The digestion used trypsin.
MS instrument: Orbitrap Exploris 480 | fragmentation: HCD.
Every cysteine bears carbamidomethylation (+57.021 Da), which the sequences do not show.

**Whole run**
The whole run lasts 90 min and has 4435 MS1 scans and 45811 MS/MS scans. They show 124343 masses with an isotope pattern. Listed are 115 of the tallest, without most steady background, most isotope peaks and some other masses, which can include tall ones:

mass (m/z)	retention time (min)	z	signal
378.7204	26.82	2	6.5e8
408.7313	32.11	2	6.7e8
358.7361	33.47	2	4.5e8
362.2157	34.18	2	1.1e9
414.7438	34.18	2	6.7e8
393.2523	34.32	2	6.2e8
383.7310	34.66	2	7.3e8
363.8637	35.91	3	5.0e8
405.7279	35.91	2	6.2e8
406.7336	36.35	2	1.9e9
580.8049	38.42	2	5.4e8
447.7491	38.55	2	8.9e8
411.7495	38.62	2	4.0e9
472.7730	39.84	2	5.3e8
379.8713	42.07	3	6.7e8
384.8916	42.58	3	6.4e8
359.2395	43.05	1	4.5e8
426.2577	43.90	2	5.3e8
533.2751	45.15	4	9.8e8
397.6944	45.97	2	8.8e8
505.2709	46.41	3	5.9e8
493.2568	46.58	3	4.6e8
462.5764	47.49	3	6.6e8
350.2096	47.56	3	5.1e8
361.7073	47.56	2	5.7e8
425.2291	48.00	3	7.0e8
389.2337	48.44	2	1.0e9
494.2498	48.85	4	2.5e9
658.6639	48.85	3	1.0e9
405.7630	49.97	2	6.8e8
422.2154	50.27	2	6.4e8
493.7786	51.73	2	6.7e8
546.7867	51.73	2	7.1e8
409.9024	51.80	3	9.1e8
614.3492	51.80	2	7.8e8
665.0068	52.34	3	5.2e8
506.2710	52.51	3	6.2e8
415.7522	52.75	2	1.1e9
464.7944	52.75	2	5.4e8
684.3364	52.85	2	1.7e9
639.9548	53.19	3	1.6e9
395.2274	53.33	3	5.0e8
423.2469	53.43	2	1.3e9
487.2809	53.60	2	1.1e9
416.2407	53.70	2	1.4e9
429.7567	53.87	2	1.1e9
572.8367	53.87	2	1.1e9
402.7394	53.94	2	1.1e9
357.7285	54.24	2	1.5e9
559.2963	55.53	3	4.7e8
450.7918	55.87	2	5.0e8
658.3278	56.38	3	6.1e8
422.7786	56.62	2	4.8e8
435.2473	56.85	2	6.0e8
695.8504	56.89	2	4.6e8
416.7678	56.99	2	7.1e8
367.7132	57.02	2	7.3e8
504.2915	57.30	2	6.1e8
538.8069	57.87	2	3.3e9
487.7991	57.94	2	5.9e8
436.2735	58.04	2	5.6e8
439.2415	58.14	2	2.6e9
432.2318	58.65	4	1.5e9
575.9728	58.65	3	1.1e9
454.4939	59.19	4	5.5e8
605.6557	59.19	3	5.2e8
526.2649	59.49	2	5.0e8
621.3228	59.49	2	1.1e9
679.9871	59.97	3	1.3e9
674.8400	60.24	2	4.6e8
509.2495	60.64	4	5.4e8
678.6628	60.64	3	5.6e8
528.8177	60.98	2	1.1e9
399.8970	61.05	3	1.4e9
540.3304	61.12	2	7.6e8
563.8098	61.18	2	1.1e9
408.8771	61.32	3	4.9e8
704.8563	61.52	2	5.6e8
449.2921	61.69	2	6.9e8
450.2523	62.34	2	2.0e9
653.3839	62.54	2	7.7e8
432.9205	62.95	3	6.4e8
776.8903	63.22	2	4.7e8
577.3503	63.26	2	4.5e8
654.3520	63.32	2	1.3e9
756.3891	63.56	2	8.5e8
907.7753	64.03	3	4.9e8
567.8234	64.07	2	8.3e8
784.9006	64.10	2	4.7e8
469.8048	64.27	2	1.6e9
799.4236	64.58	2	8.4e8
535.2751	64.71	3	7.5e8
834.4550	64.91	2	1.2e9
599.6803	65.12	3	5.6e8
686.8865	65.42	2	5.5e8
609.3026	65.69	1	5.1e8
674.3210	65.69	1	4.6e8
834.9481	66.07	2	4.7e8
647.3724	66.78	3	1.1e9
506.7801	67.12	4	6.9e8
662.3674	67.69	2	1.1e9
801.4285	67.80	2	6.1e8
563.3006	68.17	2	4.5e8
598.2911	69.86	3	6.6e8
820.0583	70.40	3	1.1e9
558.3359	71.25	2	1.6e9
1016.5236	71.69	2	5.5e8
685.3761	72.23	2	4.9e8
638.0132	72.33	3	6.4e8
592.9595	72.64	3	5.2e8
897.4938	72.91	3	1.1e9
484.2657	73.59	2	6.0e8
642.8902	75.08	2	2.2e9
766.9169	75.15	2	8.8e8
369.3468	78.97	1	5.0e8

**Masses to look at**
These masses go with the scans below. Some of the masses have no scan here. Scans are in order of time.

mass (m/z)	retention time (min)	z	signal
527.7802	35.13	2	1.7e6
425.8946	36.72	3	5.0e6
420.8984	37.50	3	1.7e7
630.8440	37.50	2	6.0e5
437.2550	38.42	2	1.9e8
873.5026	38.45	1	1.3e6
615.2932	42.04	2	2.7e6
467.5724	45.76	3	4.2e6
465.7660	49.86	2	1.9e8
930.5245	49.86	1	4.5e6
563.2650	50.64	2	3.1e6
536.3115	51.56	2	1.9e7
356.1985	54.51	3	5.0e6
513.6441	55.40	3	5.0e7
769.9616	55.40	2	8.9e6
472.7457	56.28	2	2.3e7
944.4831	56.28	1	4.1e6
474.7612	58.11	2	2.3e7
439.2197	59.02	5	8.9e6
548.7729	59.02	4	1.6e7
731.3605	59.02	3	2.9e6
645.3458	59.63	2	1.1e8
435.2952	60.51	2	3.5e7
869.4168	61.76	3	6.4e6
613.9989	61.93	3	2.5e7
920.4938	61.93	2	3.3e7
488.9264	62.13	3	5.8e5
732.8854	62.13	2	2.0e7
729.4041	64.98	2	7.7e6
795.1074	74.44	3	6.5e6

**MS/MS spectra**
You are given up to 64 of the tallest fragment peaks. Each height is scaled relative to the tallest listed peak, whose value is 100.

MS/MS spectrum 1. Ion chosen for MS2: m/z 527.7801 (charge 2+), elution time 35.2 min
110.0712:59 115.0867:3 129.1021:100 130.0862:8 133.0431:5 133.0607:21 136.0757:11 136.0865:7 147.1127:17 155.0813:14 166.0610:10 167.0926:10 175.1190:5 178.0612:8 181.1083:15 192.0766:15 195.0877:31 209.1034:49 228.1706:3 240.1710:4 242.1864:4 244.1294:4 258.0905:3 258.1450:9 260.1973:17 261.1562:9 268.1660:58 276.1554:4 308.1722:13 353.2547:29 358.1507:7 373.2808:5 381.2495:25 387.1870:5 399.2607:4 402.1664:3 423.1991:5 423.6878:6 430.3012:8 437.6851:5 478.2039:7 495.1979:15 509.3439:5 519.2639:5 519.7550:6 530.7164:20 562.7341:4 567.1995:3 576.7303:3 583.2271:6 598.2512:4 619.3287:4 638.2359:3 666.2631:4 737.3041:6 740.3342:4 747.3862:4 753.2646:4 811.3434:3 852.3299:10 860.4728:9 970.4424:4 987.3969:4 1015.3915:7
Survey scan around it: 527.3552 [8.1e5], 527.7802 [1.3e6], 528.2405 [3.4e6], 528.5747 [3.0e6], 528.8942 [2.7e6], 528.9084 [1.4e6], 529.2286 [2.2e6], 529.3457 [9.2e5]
Peak assignments: 147.1127 y1, 276.1554 y2, 619.3287 y5, 747.3862 y6, 860.4728 y7, 195.0877 b2, 308.1722 b3, 129.1021 y1-18, 130.0862 y1-17, 258.1450 y2-18, 387.1870 y3-18, 167.0926 a2, 519.2639 parent-17^2, 110.0712 imm(H)
Putative IDs:
1. GHLQTIEEK [99%]

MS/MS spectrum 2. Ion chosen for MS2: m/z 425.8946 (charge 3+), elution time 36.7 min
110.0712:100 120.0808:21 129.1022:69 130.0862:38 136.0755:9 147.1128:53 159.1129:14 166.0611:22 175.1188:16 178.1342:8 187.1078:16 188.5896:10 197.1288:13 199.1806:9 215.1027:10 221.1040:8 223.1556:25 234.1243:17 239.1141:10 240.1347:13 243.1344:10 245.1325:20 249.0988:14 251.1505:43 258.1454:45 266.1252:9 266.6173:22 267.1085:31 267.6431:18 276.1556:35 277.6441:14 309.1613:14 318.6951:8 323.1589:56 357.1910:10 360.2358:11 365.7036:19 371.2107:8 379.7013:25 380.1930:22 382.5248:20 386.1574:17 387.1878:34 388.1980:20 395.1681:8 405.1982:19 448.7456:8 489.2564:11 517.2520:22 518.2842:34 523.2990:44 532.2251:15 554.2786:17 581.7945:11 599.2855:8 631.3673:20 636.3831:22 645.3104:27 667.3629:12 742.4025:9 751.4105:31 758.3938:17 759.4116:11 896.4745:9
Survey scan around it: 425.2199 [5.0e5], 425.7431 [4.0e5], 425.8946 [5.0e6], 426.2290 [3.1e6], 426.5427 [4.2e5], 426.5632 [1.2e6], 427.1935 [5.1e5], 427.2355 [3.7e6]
Peak assignments: 147.1128 y1, 276.1556 y2, 405.1982 y3, 518.2842 y4, 631.3673 y5, 448.7456 y7^2, 581.7945 y9^2, 388.1980 y9^3, 251.1505 b2, 380.1930 b3, 517.2520 b4, 645.3104 b5, 323.1589 b5^2, 758.3938 b6, 379.7013 b6^2, 129.1022 y1-18, 130.0862 y1-17, 258.1454 y2-18, 387.1878 y3-18, 742.4025 y6-17, 371.2107 y6-18^2, 223.1556 a2, 489.2564 a4, 239.1141 int HE-28, 243.1344 int IE, 249.0988 int HE-18, 266.1252 int HQ, 267.1085 int HE, 395.1681 int EHQ, 532.2251 int HEHQ, 110.0712 imm(H)
Putative IDs:
1. LHEHQLIEEK [99%]

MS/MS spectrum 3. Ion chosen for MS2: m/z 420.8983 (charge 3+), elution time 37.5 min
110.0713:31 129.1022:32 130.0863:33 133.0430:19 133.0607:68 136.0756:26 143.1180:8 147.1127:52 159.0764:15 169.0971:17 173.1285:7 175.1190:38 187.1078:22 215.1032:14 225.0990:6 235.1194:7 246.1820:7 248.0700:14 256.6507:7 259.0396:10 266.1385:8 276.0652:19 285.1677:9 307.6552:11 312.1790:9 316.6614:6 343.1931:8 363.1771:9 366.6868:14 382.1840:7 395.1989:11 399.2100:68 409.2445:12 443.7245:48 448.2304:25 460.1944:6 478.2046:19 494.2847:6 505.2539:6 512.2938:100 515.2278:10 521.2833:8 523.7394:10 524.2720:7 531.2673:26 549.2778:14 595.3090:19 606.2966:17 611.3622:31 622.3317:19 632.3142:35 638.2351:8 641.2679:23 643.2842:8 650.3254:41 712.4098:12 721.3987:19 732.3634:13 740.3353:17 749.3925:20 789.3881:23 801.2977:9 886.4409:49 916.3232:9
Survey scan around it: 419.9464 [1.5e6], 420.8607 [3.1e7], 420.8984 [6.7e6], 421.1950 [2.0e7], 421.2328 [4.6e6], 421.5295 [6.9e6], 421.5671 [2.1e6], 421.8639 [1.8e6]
Peak assignments: 175.1190 y1, 312.1790 y2, 399.2100 y3, 512.2938 y4, 256.6507 y4^2, 611.3622 y5, 712.4098 y6, 285.1677 b3, 448.2304 b4, 549.2778 b5, 650.3254 b6, 749.3925 b7, 382.1840 y3-17, 494.2847 y4-18, 531.2673 b5-18, 266.1385 b5-18^2, 632.3142 b6-18, 316.6614 b6-18^2, 732.3634 b7-17, 366.6868 b7-17^2, 521.2833 a5, 622.3317 a6, 721.3987 a7, 225.0990 int SH, 110.0713 imm(H), 136.0756 imm(Y)
Putative IDs:
1. RAGYTTVISHR [99%]

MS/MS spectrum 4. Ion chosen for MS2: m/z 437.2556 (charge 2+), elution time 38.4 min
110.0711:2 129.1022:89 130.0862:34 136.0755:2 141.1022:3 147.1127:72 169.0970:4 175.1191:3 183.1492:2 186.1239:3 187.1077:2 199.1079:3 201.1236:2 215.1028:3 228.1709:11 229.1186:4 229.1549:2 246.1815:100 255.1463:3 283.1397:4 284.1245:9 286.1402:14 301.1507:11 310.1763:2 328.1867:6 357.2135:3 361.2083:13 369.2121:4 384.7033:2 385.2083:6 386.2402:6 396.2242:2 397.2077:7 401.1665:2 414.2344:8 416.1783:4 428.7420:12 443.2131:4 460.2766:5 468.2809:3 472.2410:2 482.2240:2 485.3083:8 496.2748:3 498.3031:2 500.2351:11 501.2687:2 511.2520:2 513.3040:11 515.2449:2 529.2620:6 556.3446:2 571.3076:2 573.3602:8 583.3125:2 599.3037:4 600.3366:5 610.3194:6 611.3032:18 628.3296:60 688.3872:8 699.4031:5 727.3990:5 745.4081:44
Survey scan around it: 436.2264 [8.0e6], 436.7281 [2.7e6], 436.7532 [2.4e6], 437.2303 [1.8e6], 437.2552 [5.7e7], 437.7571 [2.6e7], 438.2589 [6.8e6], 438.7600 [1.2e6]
Peak assignments: 147.1127 y1, 246.1815 y2, 361.2083 y3, 460.2766 y4, 573.3602 y5, 688.3872 y6, 745.4081 y7, 186.1239 b2, 301.1507 b3, 414.2344 b4, 513.3040 b5, 628.3296 b6, 727.3990 b7, 129.1022 y1-18, 130.0862 y1-17, 228.1709 y2-18, 229.1549 y2-17, 169.0970 b2-17, 283.1397 b3-18, 284.1245 b3-17, 396.2242 b4-18, 397.2077 b4-17, 199.1079 b4-17^2, 496.2748 b5-17, 610.3194 b6-18, 611.3032 b6-17, 386.2402 a4, 485.3083 a5, 600.3366 a6, 699.4031 a7, 428.7420 parent-17^2, 187.1077 int VD-28, 201.1236 int DL-28, 215.1028 int VD, 229.1186 int DL, 286.1402 int GDL, 328.1867 int DLV, 385.2083 int GDLV, 443.2131 int DLVD
Putative IDs:
1. KGDLVDVK [99%]

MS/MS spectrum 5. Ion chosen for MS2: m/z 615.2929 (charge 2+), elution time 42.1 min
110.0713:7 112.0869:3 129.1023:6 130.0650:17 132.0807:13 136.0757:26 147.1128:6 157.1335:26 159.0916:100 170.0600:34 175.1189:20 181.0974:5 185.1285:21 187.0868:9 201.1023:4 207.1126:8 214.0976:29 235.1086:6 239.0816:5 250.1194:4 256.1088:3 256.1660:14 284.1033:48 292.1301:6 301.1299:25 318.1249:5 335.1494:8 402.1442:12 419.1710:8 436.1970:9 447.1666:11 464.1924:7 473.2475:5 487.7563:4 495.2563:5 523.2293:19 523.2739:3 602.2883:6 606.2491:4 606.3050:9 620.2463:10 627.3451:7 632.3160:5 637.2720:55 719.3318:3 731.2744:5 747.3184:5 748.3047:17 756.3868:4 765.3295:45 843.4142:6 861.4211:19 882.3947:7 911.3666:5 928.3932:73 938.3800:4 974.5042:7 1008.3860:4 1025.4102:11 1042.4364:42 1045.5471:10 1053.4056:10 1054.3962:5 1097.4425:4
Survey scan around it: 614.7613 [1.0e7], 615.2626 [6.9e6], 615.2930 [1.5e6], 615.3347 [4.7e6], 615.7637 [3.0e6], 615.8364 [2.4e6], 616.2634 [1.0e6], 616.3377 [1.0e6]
Peak assignments: 147.1128 y1, 719.3318 y7, 882.3947 y8, 235.1086 b2, 129.1023 y1-18, 207.1126 a2, 136.0757 imm(Y)
Putative IDs:
1. AYIYENNASGK [90%]

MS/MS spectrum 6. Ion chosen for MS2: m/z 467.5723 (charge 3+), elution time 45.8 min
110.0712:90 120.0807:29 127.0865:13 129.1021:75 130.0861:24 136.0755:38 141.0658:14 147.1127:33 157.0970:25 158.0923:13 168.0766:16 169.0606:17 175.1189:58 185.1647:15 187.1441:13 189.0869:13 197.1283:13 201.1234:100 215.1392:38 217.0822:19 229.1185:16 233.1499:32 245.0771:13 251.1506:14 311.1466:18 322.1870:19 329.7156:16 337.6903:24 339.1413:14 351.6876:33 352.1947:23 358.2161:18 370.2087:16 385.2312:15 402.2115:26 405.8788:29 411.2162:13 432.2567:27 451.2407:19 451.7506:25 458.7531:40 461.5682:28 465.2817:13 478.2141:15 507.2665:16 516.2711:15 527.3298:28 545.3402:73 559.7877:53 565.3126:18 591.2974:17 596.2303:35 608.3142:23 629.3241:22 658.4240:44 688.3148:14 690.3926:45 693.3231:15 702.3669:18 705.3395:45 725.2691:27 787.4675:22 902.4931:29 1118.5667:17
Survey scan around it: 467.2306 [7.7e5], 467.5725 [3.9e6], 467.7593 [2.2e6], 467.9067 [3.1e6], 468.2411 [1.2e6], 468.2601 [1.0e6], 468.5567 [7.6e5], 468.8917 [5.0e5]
Peak assignments: 147.1127 y1, 432.2567 y3, 545.3402 y4, 658.4240 y5, 329.7156 y5^2, 787.4675 y6, 902.4931 y7, 451.7506 y7^2, 516.2711 y8^2, 1118.5667 y9, 559.7877 y9^2, 608.3142 y10^2, 405.8788 y10^3, 129.1021 y1-18, 130.0861 y1-17, 527.3298 y4-18, 385.2312 y6-18^2, 507.2665 y8-18^2, 168.0766 b2-18, 169.0606 b2-17, 596.2303 b6-18, 725.2691 b7-18, 158.0923 a2, 461.5682 parent-18^3
Putative IDs:
1. QGPSEDELLREK [99%]

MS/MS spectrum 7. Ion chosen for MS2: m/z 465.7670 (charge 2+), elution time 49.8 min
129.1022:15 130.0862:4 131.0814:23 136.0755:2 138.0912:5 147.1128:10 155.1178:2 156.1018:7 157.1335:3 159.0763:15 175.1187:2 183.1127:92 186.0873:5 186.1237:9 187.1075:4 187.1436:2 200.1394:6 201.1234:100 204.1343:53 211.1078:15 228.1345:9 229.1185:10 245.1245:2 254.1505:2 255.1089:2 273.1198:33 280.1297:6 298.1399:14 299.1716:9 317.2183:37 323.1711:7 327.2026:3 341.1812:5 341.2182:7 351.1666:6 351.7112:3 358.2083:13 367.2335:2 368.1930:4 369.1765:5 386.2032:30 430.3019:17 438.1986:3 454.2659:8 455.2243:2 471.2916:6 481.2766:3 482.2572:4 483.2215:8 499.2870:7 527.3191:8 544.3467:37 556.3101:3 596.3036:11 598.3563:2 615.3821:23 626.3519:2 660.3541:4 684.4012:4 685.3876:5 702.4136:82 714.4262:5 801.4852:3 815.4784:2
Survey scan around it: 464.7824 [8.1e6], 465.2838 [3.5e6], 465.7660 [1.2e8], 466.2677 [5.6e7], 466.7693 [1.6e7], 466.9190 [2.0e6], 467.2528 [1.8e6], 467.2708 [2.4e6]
Peak assignments: 147.1128 y1, 204.1343 y2, 317.2183 y3, 430.3019 y4, 544.3467 y5, 615.3821 y6, 702.4136 y7, 351.7112 y7^2, 801.4852 y8, 229.1185 b2, 129.1022 y1-18, 130.0862 y1-17, 186.1237 y2-18, 187.1075 y2-17, 527.3191 y5-17, 598.3563 y6-17, 684.4012 y7-18, 685.3876 y7-17, 211.1078 b2-18, 298.1399 b3-18, 369.1765 b4-18, 483.2215 b5-18, 596.3036 b6-18, 201.1234 a2, 131.0814 int SA-28, 159.0763 int SA, 186.0873 int AN, 200.1394 int NL-28, 228.1345 int NL, 255.1089 int SAN-18, 273.1198 int SAN, 299.1716 int ANL, 341.2182 int NLL, 386.2032 int SANL
Putative IDs:
1. EVSANLLGK [99%]

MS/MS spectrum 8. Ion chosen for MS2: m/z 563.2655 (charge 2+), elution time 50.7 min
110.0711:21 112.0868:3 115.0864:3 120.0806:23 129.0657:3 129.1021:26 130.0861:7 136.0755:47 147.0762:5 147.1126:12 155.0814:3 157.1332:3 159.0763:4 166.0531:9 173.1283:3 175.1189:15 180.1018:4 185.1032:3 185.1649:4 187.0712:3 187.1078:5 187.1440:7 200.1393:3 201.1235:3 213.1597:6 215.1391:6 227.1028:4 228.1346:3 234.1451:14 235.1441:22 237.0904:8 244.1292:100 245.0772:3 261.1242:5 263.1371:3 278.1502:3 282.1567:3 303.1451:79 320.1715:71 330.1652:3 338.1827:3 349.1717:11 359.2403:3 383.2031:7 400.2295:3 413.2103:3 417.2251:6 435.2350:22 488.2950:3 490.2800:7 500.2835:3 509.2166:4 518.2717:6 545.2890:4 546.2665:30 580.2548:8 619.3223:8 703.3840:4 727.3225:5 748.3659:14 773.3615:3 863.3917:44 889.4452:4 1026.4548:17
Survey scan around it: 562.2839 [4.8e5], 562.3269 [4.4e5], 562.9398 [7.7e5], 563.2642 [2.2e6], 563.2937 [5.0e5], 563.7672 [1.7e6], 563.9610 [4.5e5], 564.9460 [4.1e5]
Peak assignments: 175.1189 y1, 359.2403 y3, 490.2800 y4, 619.3223 y5, 748.3659 y6, 863.3917 y7, 1026.4548 y8, 263.1371 b2, 235.1441 a2, 112.0868 imm(R-17), 136.0755 imm(Y)
Putative IDs:
1. VYDEEMALR [99%]

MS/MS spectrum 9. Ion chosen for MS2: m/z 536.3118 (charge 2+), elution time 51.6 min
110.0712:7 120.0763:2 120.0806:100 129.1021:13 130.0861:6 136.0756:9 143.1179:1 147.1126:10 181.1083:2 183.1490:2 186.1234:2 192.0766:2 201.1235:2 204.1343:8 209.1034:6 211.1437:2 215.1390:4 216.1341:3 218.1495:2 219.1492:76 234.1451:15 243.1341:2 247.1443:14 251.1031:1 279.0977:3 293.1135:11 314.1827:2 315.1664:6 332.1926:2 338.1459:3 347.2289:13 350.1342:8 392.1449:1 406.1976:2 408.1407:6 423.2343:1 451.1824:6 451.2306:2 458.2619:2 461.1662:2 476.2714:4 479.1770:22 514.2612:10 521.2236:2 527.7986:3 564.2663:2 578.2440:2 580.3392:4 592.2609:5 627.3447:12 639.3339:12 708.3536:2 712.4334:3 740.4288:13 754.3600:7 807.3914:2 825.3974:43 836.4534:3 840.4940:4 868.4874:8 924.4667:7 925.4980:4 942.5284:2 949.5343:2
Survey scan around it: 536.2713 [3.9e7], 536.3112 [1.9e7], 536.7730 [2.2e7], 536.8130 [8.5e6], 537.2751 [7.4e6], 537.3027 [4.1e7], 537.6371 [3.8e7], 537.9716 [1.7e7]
Peak assignments: 147.1126 y1, 204.1343 y2, 332.1926 y3, 458.2619 y8^2, 514.2612 b4, 627.3447 b5, 740.4288 b6, 868.4874 b7, 129.1021 y1-18, 130.0861 y1-17, 186.1234 y2-18, 314.1827 y3-18, 315.1664 y3-17, 712.4334 a6, 840.4940 a7, 527.7986 parent-17^2
Putative IDs:
1. RIEDLLQGK [99%]
Looks chimeric with: FVADYEISK (2+), giving 234.1451 y2, 247.1443 b2, 347.2289 y3, 476.2714 y4, 639.3339 y5, 754.3600 y6, 825.3974 y7, 924.4667 y8

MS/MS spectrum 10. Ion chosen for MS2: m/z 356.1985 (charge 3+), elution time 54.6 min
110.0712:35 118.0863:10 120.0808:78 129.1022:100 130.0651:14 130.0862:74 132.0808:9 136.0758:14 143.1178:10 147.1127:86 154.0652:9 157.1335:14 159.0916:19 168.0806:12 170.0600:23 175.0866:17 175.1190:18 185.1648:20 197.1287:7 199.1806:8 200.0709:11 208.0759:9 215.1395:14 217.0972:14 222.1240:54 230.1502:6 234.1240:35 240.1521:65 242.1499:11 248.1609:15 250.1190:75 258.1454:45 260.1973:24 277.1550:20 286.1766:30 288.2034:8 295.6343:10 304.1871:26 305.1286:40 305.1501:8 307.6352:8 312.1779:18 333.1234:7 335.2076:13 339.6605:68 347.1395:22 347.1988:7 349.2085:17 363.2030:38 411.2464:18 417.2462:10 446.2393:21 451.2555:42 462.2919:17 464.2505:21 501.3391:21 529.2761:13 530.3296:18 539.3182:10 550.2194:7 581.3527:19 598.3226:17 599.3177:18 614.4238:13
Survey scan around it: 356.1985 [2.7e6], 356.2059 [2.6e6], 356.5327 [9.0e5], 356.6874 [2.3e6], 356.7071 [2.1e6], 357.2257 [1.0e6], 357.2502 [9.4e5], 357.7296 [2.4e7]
Peak assignments: 175.1190 y1, 312.1779 y2, 411.2464 y3, 581.3527 y5, 110.0712 imm(H), 159.0916 imm(W)
Putative IDs:
1. WGELGLVHR [90%]

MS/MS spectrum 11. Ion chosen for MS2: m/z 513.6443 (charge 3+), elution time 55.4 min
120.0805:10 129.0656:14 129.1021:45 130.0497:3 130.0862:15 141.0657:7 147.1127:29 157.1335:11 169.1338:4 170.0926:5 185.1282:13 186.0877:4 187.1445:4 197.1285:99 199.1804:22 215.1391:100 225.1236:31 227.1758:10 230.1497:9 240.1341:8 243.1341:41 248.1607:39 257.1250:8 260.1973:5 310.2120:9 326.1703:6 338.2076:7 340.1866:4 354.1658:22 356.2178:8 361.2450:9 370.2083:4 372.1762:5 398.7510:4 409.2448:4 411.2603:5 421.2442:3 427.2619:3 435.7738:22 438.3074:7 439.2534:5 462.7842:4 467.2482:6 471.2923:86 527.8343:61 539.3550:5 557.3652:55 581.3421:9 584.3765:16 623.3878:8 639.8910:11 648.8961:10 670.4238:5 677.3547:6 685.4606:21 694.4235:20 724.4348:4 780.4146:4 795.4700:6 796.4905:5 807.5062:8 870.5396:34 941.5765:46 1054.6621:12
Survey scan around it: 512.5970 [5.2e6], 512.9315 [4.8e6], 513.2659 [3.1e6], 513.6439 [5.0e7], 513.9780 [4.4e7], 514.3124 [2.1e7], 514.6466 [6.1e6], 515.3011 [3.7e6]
Peak assignments: 147.1127 y1, 248.1607 y2, 361.2450 y3, 557.3652 y5, 685.4606 y6, 870.5396 y8, 435.7738 y8^2, 941.5765 y9, 471.2923 y9^2, 1054.6621 y10, 527.8343 y10^2, 584.3765 y11^2, 648.8961 y12^2, 243.1341 b2, 372.1762 b3, 129.1021 y1-18, 130.0862 y1-17, 230.1497 y2-18, 539.3550 y5-18, 796.4905 y7-17, 398.7510 y7-17^2, 427.2619 y8-17^2, 639.8910 y12-18^2, 225.1236 b2-18, 354.1658 b3-18, 467.2482 b4-18, 215.1391 a2, 129.0656 int AG, 157.1335 int IA-28, 169.1338 int PV-28, 185.1282 int IA, 186.0877 int GQ, 197.1285 int PV, 199.1804 int II-28, 227.1758 int II, 257.1250 int AGQ, 310.2120 int PVI, 338.2076 int LEI-18, 356.2178 int LEI, 370.2083 int IAGQ, 411.2603 int PVIT, 438.3074 int KPVI
Putative IDs:
1. ELEIIAGQKPVITK [99%]

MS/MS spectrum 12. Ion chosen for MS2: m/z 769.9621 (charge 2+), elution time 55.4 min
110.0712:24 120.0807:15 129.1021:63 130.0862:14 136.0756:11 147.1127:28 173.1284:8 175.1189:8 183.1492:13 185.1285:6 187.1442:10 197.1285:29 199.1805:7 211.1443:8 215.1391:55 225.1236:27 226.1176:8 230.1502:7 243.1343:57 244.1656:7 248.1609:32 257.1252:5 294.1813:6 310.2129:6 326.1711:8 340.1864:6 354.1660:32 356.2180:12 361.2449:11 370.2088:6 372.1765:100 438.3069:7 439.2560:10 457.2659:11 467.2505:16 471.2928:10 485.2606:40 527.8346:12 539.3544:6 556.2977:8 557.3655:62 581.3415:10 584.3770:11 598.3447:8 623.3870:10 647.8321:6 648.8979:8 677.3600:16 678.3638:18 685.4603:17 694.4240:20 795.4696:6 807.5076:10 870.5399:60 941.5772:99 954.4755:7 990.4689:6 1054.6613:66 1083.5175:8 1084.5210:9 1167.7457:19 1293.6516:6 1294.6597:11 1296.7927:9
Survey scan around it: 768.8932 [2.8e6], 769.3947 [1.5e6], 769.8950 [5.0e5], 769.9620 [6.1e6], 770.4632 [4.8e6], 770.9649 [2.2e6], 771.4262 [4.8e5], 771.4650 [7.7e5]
The same neutral mass as scan 11, at another charge and at about the same time. Recurring here: that scan's y6, y8, y9, y9^2, y10, y10^2, y11^2 and y12^2.
Peak assignments: 147.1127 y1, 248.1609 y2, 361.2449 y3, 557.3655 y5, 685.4603 y6, 870.5399 y8, 941.5772 y9, 471.2928 y9^2, 1054.6613 y10, 527.8346 y10^2, 1167.7457 y11, 584.3770 y11^2, 1296.7927 y12, 648.8979 y12^2, 243.1343 b2, 372.1765 b3, 485.2606 b4, 598.3447 b5, 129.1021 y1-18, 130.0862 y1-17, 230.1502 y2-18, 539.3544 y5-18, 225.1236 b2-18, 354.1660 b3-18, 467.2505 b4-18, 215.1391 a2, 457.2659 a4, 185.1285 int IA, 197.1285 int PV, 257.1252 int AGQ, 310.2129 int PVI, 356.2180 int LEI, 370.2088 int IAGQ, 438.3069 int KPVI
Putative IDs:
1. ELEIIAGQKPVITK [99%]

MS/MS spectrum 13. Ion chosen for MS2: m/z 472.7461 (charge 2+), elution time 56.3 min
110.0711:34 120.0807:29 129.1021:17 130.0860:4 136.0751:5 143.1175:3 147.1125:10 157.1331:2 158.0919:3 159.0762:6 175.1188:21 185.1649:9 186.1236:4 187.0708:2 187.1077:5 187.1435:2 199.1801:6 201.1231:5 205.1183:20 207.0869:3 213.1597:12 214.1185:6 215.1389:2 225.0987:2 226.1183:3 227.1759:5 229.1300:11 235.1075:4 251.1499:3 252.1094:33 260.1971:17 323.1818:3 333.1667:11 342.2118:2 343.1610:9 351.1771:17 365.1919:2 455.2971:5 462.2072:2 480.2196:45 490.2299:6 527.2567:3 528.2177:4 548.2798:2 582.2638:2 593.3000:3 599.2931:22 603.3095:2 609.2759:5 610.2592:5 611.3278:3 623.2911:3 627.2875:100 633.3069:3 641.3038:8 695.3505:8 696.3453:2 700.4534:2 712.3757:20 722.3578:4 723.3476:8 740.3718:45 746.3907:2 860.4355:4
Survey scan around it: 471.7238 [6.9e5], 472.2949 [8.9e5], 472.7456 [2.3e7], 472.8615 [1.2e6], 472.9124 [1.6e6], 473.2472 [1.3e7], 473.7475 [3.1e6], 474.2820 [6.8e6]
Peak assignments: 205.1183 y2, 252.1094 b2, 351.1771 b3, 480.2196 b4, 627.2875 b5, 740.3718 b6, 187.1077 y2-18, 333.1667 b3-18, 462.2072 b4-18, 609.2759 b5-18, 610.2592 b5-17, 722.3578 b6-18, 723.3476 b6-17, 323.1818 a3, 599.2931 a5, 712.3757 a6, 185.1649 int LV-28, 186.1236 int NV-28, 213.1597 int LV, 214.1185 int NV, 343.1610 int NVE, 490.2299 int NVEF, 110.0711 imm(H), 120.0807 imm(F)
Putative IDs:
1. HNVEFLVS [98%]

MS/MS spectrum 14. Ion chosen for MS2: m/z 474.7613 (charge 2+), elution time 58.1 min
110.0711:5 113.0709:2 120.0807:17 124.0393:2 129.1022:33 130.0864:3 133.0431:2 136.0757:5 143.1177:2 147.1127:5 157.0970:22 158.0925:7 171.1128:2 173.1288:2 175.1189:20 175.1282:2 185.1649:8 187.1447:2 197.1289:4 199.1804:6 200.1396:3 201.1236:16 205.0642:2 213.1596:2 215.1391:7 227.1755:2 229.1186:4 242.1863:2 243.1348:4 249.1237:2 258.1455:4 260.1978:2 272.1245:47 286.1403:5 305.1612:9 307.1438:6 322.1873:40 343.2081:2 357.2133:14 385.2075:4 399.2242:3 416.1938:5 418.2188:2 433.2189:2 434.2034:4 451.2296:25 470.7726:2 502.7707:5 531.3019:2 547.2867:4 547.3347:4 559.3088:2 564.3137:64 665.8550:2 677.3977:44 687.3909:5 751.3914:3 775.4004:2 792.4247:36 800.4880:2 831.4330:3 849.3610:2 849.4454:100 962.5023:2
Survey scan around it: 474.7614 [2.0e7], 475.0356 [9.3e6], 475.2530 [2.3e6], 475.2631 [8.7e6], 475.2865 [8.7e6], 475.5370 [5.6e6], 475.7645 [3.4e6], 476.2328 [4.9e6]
Peak assignments: 175.1189 y1, 322.1873 y2, 451.2296 y3, 564.3137 y4, 677.3977 y5, 792.4247 y6, 849.4454 y7, 157.0970 b2, 272.1245 b3, 385.2075 b4, 158.0925 y1-17, 305.1612 y2-17, 433.2189 y3-18, 434.2034 y3-17, 547.2867 y4-17, 775.4004 y6-17, 831.4330 y7-18, 129.1022 a2, 357.2133 a4, 199.1804 int II-28, 201.1236 int DI-28, 215.1391 int IE-28, 227.1755 int II, 229.1186 int DI, 243.1348 int IE, 286.1403 int GDI, 399.2242 int GDII, 120.0807 imm(F)
Putative IDs:
1. VGDIIEFR [99%]

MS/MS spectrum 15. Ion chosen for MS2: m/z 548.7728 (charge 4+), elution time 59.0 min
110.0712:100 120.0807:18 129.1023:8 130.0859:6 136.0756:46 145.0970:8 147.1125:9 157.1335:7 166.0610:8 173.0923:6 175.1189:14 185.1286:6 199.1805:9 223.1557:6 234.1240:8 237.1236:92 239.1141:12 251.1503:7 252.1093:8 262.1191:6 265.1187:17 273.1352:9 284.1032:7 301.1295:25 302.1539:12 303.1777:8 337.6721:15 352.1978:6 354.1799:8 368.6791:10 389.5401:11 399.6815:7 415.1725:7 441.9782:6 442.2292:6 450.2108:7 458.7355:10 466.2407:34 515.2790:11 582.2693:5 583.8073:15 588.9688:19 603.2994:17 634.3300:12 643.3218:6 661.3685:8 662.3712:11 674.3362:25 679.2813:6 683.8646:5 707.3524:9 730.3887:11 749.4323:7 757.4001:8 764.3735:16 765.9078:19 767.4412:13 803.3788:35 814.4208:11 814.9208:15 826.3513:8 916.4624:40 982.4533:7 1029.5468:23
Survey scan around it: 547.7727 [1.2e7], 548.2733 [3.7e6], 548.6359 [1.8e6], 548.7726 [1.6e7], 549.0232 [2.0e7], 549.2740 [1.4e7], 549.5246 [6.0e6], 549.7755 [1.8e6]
Peak assignments: 175.1189 y1, 303.1777 y2, 466.2407 y3, 603.2994 y4, 302.1539 y4^2, 674.3362 y5, 337.6721 y5^2, 803.3788 y6, 916.4624 y7, 458.7355 y7^2, 1029.5468 y8, 515.2790 y8^2, 583.8073 y9^2, 389.5401 y9^3, 634.3300 y10^2, 683.8646 y11^2, 757.4001 y12^2, 814.4208 y13^2, 588.9688 y14^3, 441.9782 y14^4, 643.3218 y15^3, 265.1187 b2, 679.2813 b5, 826.3513 b6, 582.2693 b9^2, 237.1236 a2, 223.1557 int HL-28, 234.1240 int NF-28, 239.1141 int TH, 251.1503 int HL, 252.1093 int HN, 262.1191 int NF, 273.1352 int YH-28, 301.1295 int YH, 352.1978 int THL, 415.1725 int YHN, 110.0712 imm(H), 120.0807 imm(F), 136.0756 imm(Y), 442.2292 y14^4 isotope, 814.9208 y13^2 isotope
Putative IDs:
1. TYYHNFVTHLLEAHYQR [99%]

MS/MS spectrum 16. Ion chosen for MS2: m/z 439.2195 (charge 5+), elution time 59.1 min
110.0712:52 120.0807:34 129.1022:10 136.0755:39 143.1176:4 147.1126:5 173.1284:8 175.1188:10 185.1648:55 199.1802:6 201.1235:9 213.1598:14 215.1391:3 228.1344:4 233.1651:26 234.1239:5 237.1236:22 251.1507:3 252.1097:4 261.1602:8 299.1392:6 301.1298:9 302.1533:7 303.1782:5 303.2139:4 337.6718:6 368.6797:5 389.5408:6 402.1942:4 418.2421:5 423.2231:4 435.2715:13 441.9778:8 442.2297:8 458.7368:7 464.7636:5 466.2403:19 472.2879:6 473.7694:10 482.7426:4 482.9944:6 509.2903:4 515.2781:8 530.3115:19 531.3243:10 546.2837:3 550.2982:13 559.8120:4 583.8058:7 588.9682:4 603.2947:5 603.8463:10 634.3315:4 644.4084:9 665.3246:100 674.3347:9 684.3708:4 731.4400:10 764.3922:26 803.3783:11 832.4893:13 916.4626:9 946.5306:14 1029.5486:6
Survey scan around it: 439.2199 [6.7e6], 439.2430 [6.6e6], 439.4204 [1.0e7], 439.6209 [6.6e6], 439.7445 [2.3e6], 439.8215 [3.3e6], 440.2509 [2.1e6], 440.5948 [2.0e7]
The same neutral mass as scan 15, at another charge and at about the same time. Recurring here: that scan's y7, y7^2, y8, y8^2, y9^2, y9^3, y10^2 and y14^3.
Peak assignments: 175.1188 y1, 303.1782 y2, 466.2403 y3, 603.2947 y4, 302.1533 y4^2, 674.3347 y5, 337.6718 y5^2, 803.3783 y6, 402.1942 y6^2, 916.4626 y7, 458.7368 y7^2, 1029.5486 y8, 515.2781 y8^2, 583.8058 y9^2, 389.5408 y9^3, 634.3315 y10^2, 423.2231 y10^3, 588.9682 y14^3, 237.1236 a2, 110.0712 imm(H), 120.0807 imm(F), 136.0755 imm(Y)
Putative IDs:
1. TYYHNFVTHLLEAHYQR [99%]

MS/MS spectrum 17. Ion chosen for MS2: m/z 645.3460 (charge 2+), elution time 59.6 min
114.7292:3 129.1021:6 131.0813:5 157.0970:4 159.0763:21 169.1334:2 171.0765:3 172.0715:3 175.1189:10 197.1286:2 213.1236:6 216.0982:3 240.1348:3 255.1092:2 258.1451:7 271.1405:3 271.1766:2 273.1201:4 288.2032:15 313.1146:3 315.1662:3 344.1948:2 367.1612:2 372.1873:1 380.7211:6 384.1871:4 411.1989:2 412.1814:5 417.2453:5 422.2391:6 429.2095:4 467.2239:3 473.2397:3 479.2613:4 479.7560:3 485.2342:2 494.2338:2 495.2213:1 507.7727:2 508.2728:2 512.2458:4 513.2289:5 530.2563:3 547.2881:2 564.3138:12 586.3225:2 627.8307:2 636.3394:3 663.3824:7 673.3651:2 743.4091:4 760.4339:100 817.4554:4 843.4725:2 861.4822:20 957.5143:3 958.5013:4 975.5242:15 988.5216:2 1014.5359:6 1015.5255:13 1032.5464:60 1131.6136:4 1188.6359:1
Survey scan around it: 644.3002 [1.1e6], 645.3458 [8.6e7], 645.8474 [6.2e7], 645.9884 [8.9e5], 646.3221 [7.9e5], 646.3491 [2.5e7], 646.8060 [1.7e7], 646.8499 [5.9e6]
Peak assignments: 175.1189 y1, 288.2032 y2, 417.2453 y3, 564.3138 y4, 663.3824 y5, 760.4339 y6, 380.7211 y6^2, 861.4822 y7, 975.5242 y8, 1032.5464 y9, 1131.6136 y10, 1188.6359 y11, 159.0763 b2, 258.1451 b3, 315.1662 b4, 429.2095 b5, 530.2563 b6, 271.1766 y2-17, 547.2881 y4-17, 743.4091 y6-17, 843.4725 y7-18, 422.2391 y7-18^2, 957.5143 y8-18, 958.5013 y8-17, 479.2613 y8-18^2, 479.7560 y8-17^2, 1014.5359 y9-18, 1015.5255 y9-17, 507.7727 y9-18^2, 240.1348 b3-18, 411.1989 b5-18, 412.1814 b5-17, 512.2458 b6-18, 513.2289 b6-17, 131.0813 a2, 636.3394 parent-18^2, 129.1021 int GV-28, 157.0970 int GV, 169.1334 int PV-28, 172.0715 int GN, 197.1286 int PV, 216.0982 int NT, 255.1092 int GNT-18, 271.1405 int VGN, 273.1201 int GNT, 344.1948 int PVF, 372.1873 int VGNT, 473.2397 int PVFE, 586.3225 int PVFEL, 508.2728 y9-18^2 isotope
Putative IDs:
1. TGVGNTPVFELR [99%]

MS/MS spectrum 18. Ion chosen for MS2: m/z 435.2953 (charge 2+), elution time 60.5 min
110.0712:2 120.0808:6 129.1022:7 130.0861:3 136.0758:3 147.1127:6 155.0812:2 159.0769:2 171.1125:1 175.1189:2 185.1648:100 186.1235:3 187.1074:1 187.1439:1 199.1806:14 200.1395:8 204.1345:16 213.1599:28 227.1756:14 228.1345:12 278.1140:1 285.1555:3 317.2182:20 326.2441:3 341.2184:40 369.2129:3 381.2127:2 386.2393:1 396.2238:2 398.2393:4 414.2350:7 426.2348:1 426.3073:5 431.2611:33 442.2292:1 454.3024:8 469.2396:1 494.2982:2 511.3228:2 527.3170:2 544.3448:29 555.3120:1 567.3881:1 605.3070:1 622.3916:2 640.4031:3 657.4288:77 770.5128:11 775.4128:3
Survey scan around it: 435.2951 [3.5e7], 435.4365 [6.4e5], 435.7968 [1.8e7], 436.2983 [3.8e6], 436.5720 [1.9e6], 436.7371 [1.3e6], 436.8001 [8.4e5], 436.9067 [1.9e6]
Peak assignments: 147.1127 y1, 204.1345 y2, 317.2182 y3, 431.2611 y4, 544.3448 y5, 657.4288 y6, 770.5128 y7, 213.1599 b2, 326.2441 b3, 129.1022 y1-18, 130.0861 y1-17, 186.1235 y2-18, 187.1074 y2-17, 414.2350 y4-17, 527.3170 y5-17, 640.4031 y6-17, 185.1648 a2, 171.1125 int LG, 199.1806 int IL-28, 200.1395 int IN-28, 227.1756 int IL, 228.1345 int IN, 285.1555 int NLG, 341.2184 int LIN, 398.2393 int INLG, 454.3024 int ILIN
Putative IDs:
1. VILINLGK [99%]

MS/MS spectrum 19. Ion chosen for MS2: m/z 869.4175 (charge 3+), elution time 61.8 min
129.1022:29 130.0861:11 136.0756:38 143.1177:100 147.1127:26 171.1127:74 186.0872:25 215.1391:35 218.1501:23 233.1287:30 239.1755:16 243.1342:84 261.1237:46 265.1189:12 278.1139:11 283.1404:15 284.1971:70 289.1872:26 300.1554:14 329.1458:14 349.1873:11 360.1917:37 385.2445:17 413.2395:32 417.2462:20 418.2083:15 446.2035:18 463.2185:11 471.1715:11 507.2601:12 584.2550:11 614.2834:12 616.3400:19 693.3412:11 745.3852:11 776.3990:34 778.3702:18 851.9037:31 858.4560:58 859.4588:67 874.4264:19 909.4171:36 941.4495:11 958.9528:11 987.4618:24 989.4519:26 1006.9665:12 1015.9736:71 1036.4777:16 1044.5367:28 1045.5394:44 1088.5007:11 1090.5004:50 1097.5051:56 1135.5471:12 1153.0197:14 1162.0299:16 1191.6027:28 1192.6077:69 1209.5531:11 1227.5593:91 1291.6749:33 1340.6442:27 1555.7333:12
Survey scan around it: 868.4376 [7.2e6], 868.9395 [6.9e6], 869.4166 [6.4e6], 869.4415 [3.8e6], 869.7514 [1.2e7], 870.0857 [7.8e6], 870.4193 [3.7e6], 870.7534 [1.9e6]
Peak assignments: 147.1127 y1, 218.1501 y2, 289.1872 y3, 417.2462 y4, 616.3400 y6, 745.3852 y7, 874.4264 y8, 989.4519 y9, 1090.5004 y10, 1227.5593 y11, 614.2834 y11^2, 1340.6442 y12, 1555.7333 y14, 778.3702 y14^2, 851.9037 y15^2, 909.4171 y16^2, 958.9528 y17^2, 987.4618 y18^2, 1015.9736 y19^2, 1097.5051 y20^2, 1162.0299 y21^2, 171.1127 b2, 284.1971 b3, 413.2395 b4, 129.1022 y1-18, 130.0861 y1-17, 1209.5531 y11-18, 1006.9665 y19-18^2, 1088.5007 y20-18^2, 1153.0197 y21-18^2, 143.1177 a2, 385.2445 a4, 215.1391 int LE-28, 243.1342 int LE, 278.1139 int YGG, 329.1458 int EAQ, 463.2185 int LEYG, 136.0756 imm(Y)
Putative IDs:
1. GILEYGGVDFSQIHTDEEAQQAAK [99%]

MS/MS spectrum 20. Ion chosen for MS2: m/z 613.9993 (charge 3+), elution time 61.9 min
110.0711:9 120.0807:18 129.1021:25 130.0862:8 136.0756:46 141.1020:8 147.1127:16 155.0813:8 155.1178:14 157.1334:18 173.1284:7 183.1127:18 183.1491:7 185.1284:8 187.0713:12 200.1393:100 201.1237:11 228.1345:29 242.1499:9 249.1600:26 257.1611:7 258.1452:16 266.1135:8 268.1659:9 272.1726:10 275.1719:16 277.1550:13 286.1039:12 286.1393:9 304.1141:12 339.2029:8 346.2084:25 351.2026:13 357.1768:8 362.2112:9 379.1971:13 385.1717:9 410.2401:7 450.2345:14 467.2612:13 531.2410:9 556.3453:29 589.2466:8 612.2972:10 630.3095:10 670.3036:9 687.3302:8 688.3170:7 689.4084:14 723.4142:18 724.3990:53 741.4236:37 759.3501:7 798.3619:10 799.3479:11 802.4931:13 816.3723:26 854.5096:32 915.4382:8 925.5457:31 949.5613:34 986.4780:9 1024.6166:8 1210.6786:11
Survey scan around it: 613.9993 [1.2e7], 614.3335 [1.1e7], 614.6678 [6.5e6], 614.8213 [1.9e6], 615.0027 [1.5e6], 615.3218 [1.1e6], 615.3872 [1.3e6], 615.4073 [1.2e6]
Peak assignments: 147.1127 y1, 275.1719 y2, 346.2084 y3, 556.3453 y5, 741.4236 y7, 854.5096 y8, 925.5457 y9, 1024.6166 y10, 1210.6786 y12, 228.1345 b2, 531.2410 b5, 630.3095 b6, 687.3302 b7, 816.3723 b8, 915.4382 b9, 986.4780 b10, 129.1021 y1-18, 130.0862 y1-17, 257.1611 y2-18, 258.1452 y2-17, 724.3990 y7-17, 612.2972 b6-18, 670.3036 b7-17, 798.3619 b8-18, 799.3479 b8-17, 200.1393 a2, 155.0813 int GP, 157.1334 int AI-28, 173.1284 int IS-28, 183.1127 int IS-18, 185.1284 int AI, 187.0713 int GE, 201.1237 int IS, 242.1499 int IQ, 268.1659 int GPL, 286.1039 int SDT-18, 286.1393 int VGE, 304.1141 int SDT, 339.2029 int GPLA, 357.1768 int GEVA, 410.2401 int PLAQ
Putative IDs:
1. NISDTVGEVAIQGPLAQK [99%]

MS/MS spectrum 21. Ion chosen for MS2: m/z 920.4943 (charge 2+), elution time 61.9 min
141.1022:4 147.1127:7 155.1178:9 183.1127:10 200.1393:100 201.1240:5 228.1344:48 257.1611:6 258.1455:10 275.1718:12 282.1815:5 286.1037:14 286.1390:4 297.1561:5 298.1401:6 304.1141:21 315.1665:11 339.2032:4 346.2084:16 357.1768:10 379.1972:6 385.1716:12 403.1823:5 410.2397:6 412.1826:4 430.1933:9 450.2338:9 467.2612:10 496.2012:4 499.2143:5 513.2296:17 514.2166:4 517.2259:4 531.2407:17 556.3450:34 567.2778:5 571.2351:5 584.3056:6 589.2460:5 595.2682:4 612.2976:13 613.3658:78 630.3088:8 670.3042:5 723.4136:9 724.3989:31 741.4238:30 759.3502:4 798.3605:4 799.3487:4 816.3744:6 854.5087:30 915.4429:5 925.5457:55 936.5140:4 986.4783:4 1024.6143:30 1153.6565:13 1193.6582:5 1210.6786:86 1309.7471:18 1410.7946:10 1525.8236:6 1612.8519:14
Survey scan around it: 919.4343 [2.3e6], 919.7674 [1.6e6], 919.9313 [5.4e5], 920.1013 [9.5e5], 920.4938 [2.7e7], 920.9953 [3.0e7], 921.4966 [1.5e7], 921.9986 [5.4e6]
The same neutral mass as scan 20, at another charge and at about the same time. Shared peaks include scan 20's y2, y3, y5, y7, y8, y9, y10 and y12.
Peak assignments: 147.1127 y1, 275.1718 y2, 346.2084 y3, 556.3450 y5, 613.3658 y6, 741.4238 y7, 854.5087 y8, 925.5457 y9, 1024.6143 y10, 1153.6565 y11, 1210.6786 y12, 1309.7471 y13, 1410.7946 y14, 1525.8236 y15, 1612.8519 y16, 228.1344 b2, 315.1665 b3, 430.1933 b4, 531.2407 b5, 630.3088 b6, 816.3744 b8, 915.4429 b9, 986.4783 b10, 257.1611 y2-18, 258.1455 y2-17, 724.3989 y7-17, 1193.6582 y12-17, 297.1561 b3-18, 298.1401 b3-17, 412.1826 b4-18, 513.2296 b5-18, 514.2166 b5-17, 612.2976 b6-18, 670.3042 b7-17, 798.3605 b8-18, 799.3487 b8-17, 200.1393 a2, 183.1127 int IS-18, 201.1240 int IS, 282.1815 int PLA, 286.1037 int SDT-18, 286.1390 int VGE, 304.1141 int SDT, 339.2032 int GPLA, 357.1768 int GEVA, 403.1823 int SDTV, 410.2397 int PLAQ
Putative IDs:
1. NISDTVGEVAIQGPLAQK [99%]

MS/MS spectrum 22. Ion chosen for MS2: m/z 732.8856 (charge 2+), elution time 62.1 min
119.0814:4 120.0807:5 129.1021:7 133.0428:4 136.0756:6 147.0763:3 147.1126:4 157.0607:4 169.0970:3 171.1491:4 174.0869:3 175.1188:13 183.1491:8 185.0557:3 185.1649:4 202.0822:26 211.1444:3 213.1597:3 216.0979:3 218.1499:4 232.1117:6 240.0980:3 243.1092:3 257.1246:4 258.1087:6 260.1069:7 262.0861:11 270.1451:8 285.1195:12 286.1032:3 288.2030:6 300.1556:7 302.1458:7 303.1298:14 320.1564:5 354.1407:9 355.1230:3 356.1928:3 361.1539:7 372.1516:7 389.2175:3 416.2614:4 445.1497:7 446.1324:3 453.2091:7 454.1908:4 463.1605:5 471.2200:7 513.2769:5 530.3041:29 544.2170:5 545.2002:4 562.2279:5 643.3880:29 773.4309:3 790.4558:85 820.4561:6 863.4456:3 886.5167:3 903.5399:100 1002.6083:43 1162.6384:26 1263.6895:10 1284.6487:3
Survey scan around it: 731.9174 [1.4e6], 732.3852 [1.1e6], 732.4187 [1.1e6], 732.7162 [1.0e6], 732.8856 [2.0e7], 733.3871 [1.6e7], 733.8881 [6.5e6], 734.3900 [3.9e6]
Peak assignments: 175.1188 y1, 288.2030 y2, 416.2614 y3, 530.3041 y4, 643.3880 y5, 790.4558 y6, 903.5399 y7, 1002.6083 y8, 1162.6384 y9, 1263.6895 y10, 202.0822 b2, 303.1298 b3, 463.1605 b4, 562.2279 b5, 513.2769 y4-17, 773.4309 y6-17, 886.5167 y7-17, 185.0557 b2-17, 285.1195 b3-18, 286.1032 b3-17, 445.1497 b4-18, 446.1324 b4-17, 544.2170 b5-18, 545.2002 b5-17, 174.0869 a2, 185.1649 int VI-28, 213.1597 int VI, 216.0979 int NT, 232.1117 int CV-28, 243.1092 int NQ, 260.1069 int CV, 262.0861 int TC, 356.1928 int INQ, 361.1539 int TCV, 120.0807 imm(F), 133.0428 imm(C(cam))
Putative IDs:
1. SNTCVIFINQIR [99%]

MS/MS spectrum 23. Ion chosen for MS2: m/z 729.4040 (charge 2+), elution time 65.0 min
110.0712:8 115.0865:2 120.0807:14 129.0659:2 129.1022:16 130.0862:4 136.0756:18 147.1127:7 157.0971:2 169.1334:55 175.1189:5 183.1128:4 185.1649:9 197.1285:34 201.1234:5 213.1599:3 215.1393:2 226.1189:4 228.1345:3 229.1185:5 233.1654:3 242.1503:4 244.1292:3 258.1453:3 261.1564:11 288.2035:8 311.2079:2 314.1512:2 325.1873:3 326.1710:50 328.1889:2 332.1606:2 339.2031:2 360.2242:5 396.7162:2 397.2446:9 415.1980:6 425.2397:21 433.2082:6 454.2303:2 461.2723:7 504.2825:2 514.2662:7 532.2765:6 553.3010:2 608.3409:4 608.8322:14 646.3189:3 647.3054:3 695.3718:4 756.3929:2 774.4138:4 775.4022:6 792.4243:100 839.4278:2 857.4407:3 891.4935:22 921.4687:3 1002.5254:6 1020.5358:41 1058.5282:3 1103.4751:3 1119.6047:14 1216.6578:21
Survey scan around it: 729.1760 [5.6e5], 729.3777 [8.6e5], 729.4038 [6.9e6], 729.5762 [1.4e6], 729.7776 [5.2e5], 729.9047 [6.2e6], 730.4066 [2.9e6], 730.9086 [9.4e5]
Peak assignments: 147.1127 y1, 261.1564 y2, 360.2242 y3, 461.2723 y4, 608.3409 y5, 695.3718 y6, 792.4243 y7, 396.7162 y7^2, 891.4935 y8, 1020.5358 y9, 1119.6047 y10, 1216.6578 y11, 608.8322 y11^2, 129.0659 b2, 242.1503 b3, 339.2031 b4, 129.1022 y1-18, 130.0862 y1-17, 244.1292 y2-17, 774.4138 y7-18, 775.4022 y7-17, 1002.5254 y9-18, 311.2079 a4, 169.1334 int PV-28, 183.1128 int TV-18, 197.1285 int PV, 201.1234 int TV, 229.1185 int VE, 314.1512 int PSF-18, 326.1710 int PVE, 328.1889 int VEV, 332.1606 int PSF, 425.2397 int PVEV, 433.2082 int PSFT, 532.2765 int PSFTV, 646.3189 int PSFTVN, 120.0807 imm(F)
Putative IDs:
1. AGIPVEVPSFTVNK [99%]

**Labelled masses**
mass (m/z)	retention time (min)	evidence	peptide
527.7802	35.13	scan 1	GHLQTIEEK
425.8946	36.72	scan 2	LHEHQLIEEK
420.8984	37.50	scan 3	RAGYTTVISHR
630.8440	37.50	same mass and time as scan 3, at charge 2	RAGYTTVISHR
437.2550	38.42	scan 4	KGDLVDVK
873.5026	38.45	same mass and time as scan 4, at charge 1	KGDLVDVK
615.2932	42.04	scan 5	AYIYENNASGK
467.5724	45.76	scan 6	QGPSEDELLREK
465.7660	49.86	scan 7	EVSANLLGK
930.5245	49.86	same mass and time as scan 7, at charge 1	EVSANLLGK
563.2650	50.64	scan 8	VYDEEMALR
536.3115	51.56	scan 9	RIEDLLQGK
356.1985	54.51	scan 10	WGELGLVHR
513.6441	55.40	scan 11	ELEIIAGQKPVITK
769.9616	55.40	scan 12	ELEIIAGQKPVITK
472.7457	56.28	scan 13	HNVEFLVS
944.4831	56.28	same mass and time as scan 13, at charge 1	HNVEFLVS
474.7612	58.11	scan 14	VGDIIEFR
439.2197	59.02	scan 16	TYYHNFVTHLLEAHYQR
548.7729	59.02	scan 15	TYYHNFVTHLLEAHYQR
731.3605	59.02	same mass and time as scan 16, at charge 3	TYYHNFVTHLLEAHYQR
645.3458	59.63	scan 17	TGVGNTPVFELR
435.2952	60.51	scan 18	VILINLGK
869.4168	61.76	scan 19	GILEYGGVDFSQIHTDEEAQQAAK
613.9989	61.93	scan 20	NISDTVGEVAIQGPLAQK
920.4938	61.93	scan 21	NISDTVGEVAIQGPLAQK
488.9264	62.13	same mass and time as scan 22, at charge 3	SNTCVIFINQIR
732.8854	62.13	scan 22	SNTCVIFINQIR
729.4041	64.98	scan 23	AGIPVEVPSFTVNK
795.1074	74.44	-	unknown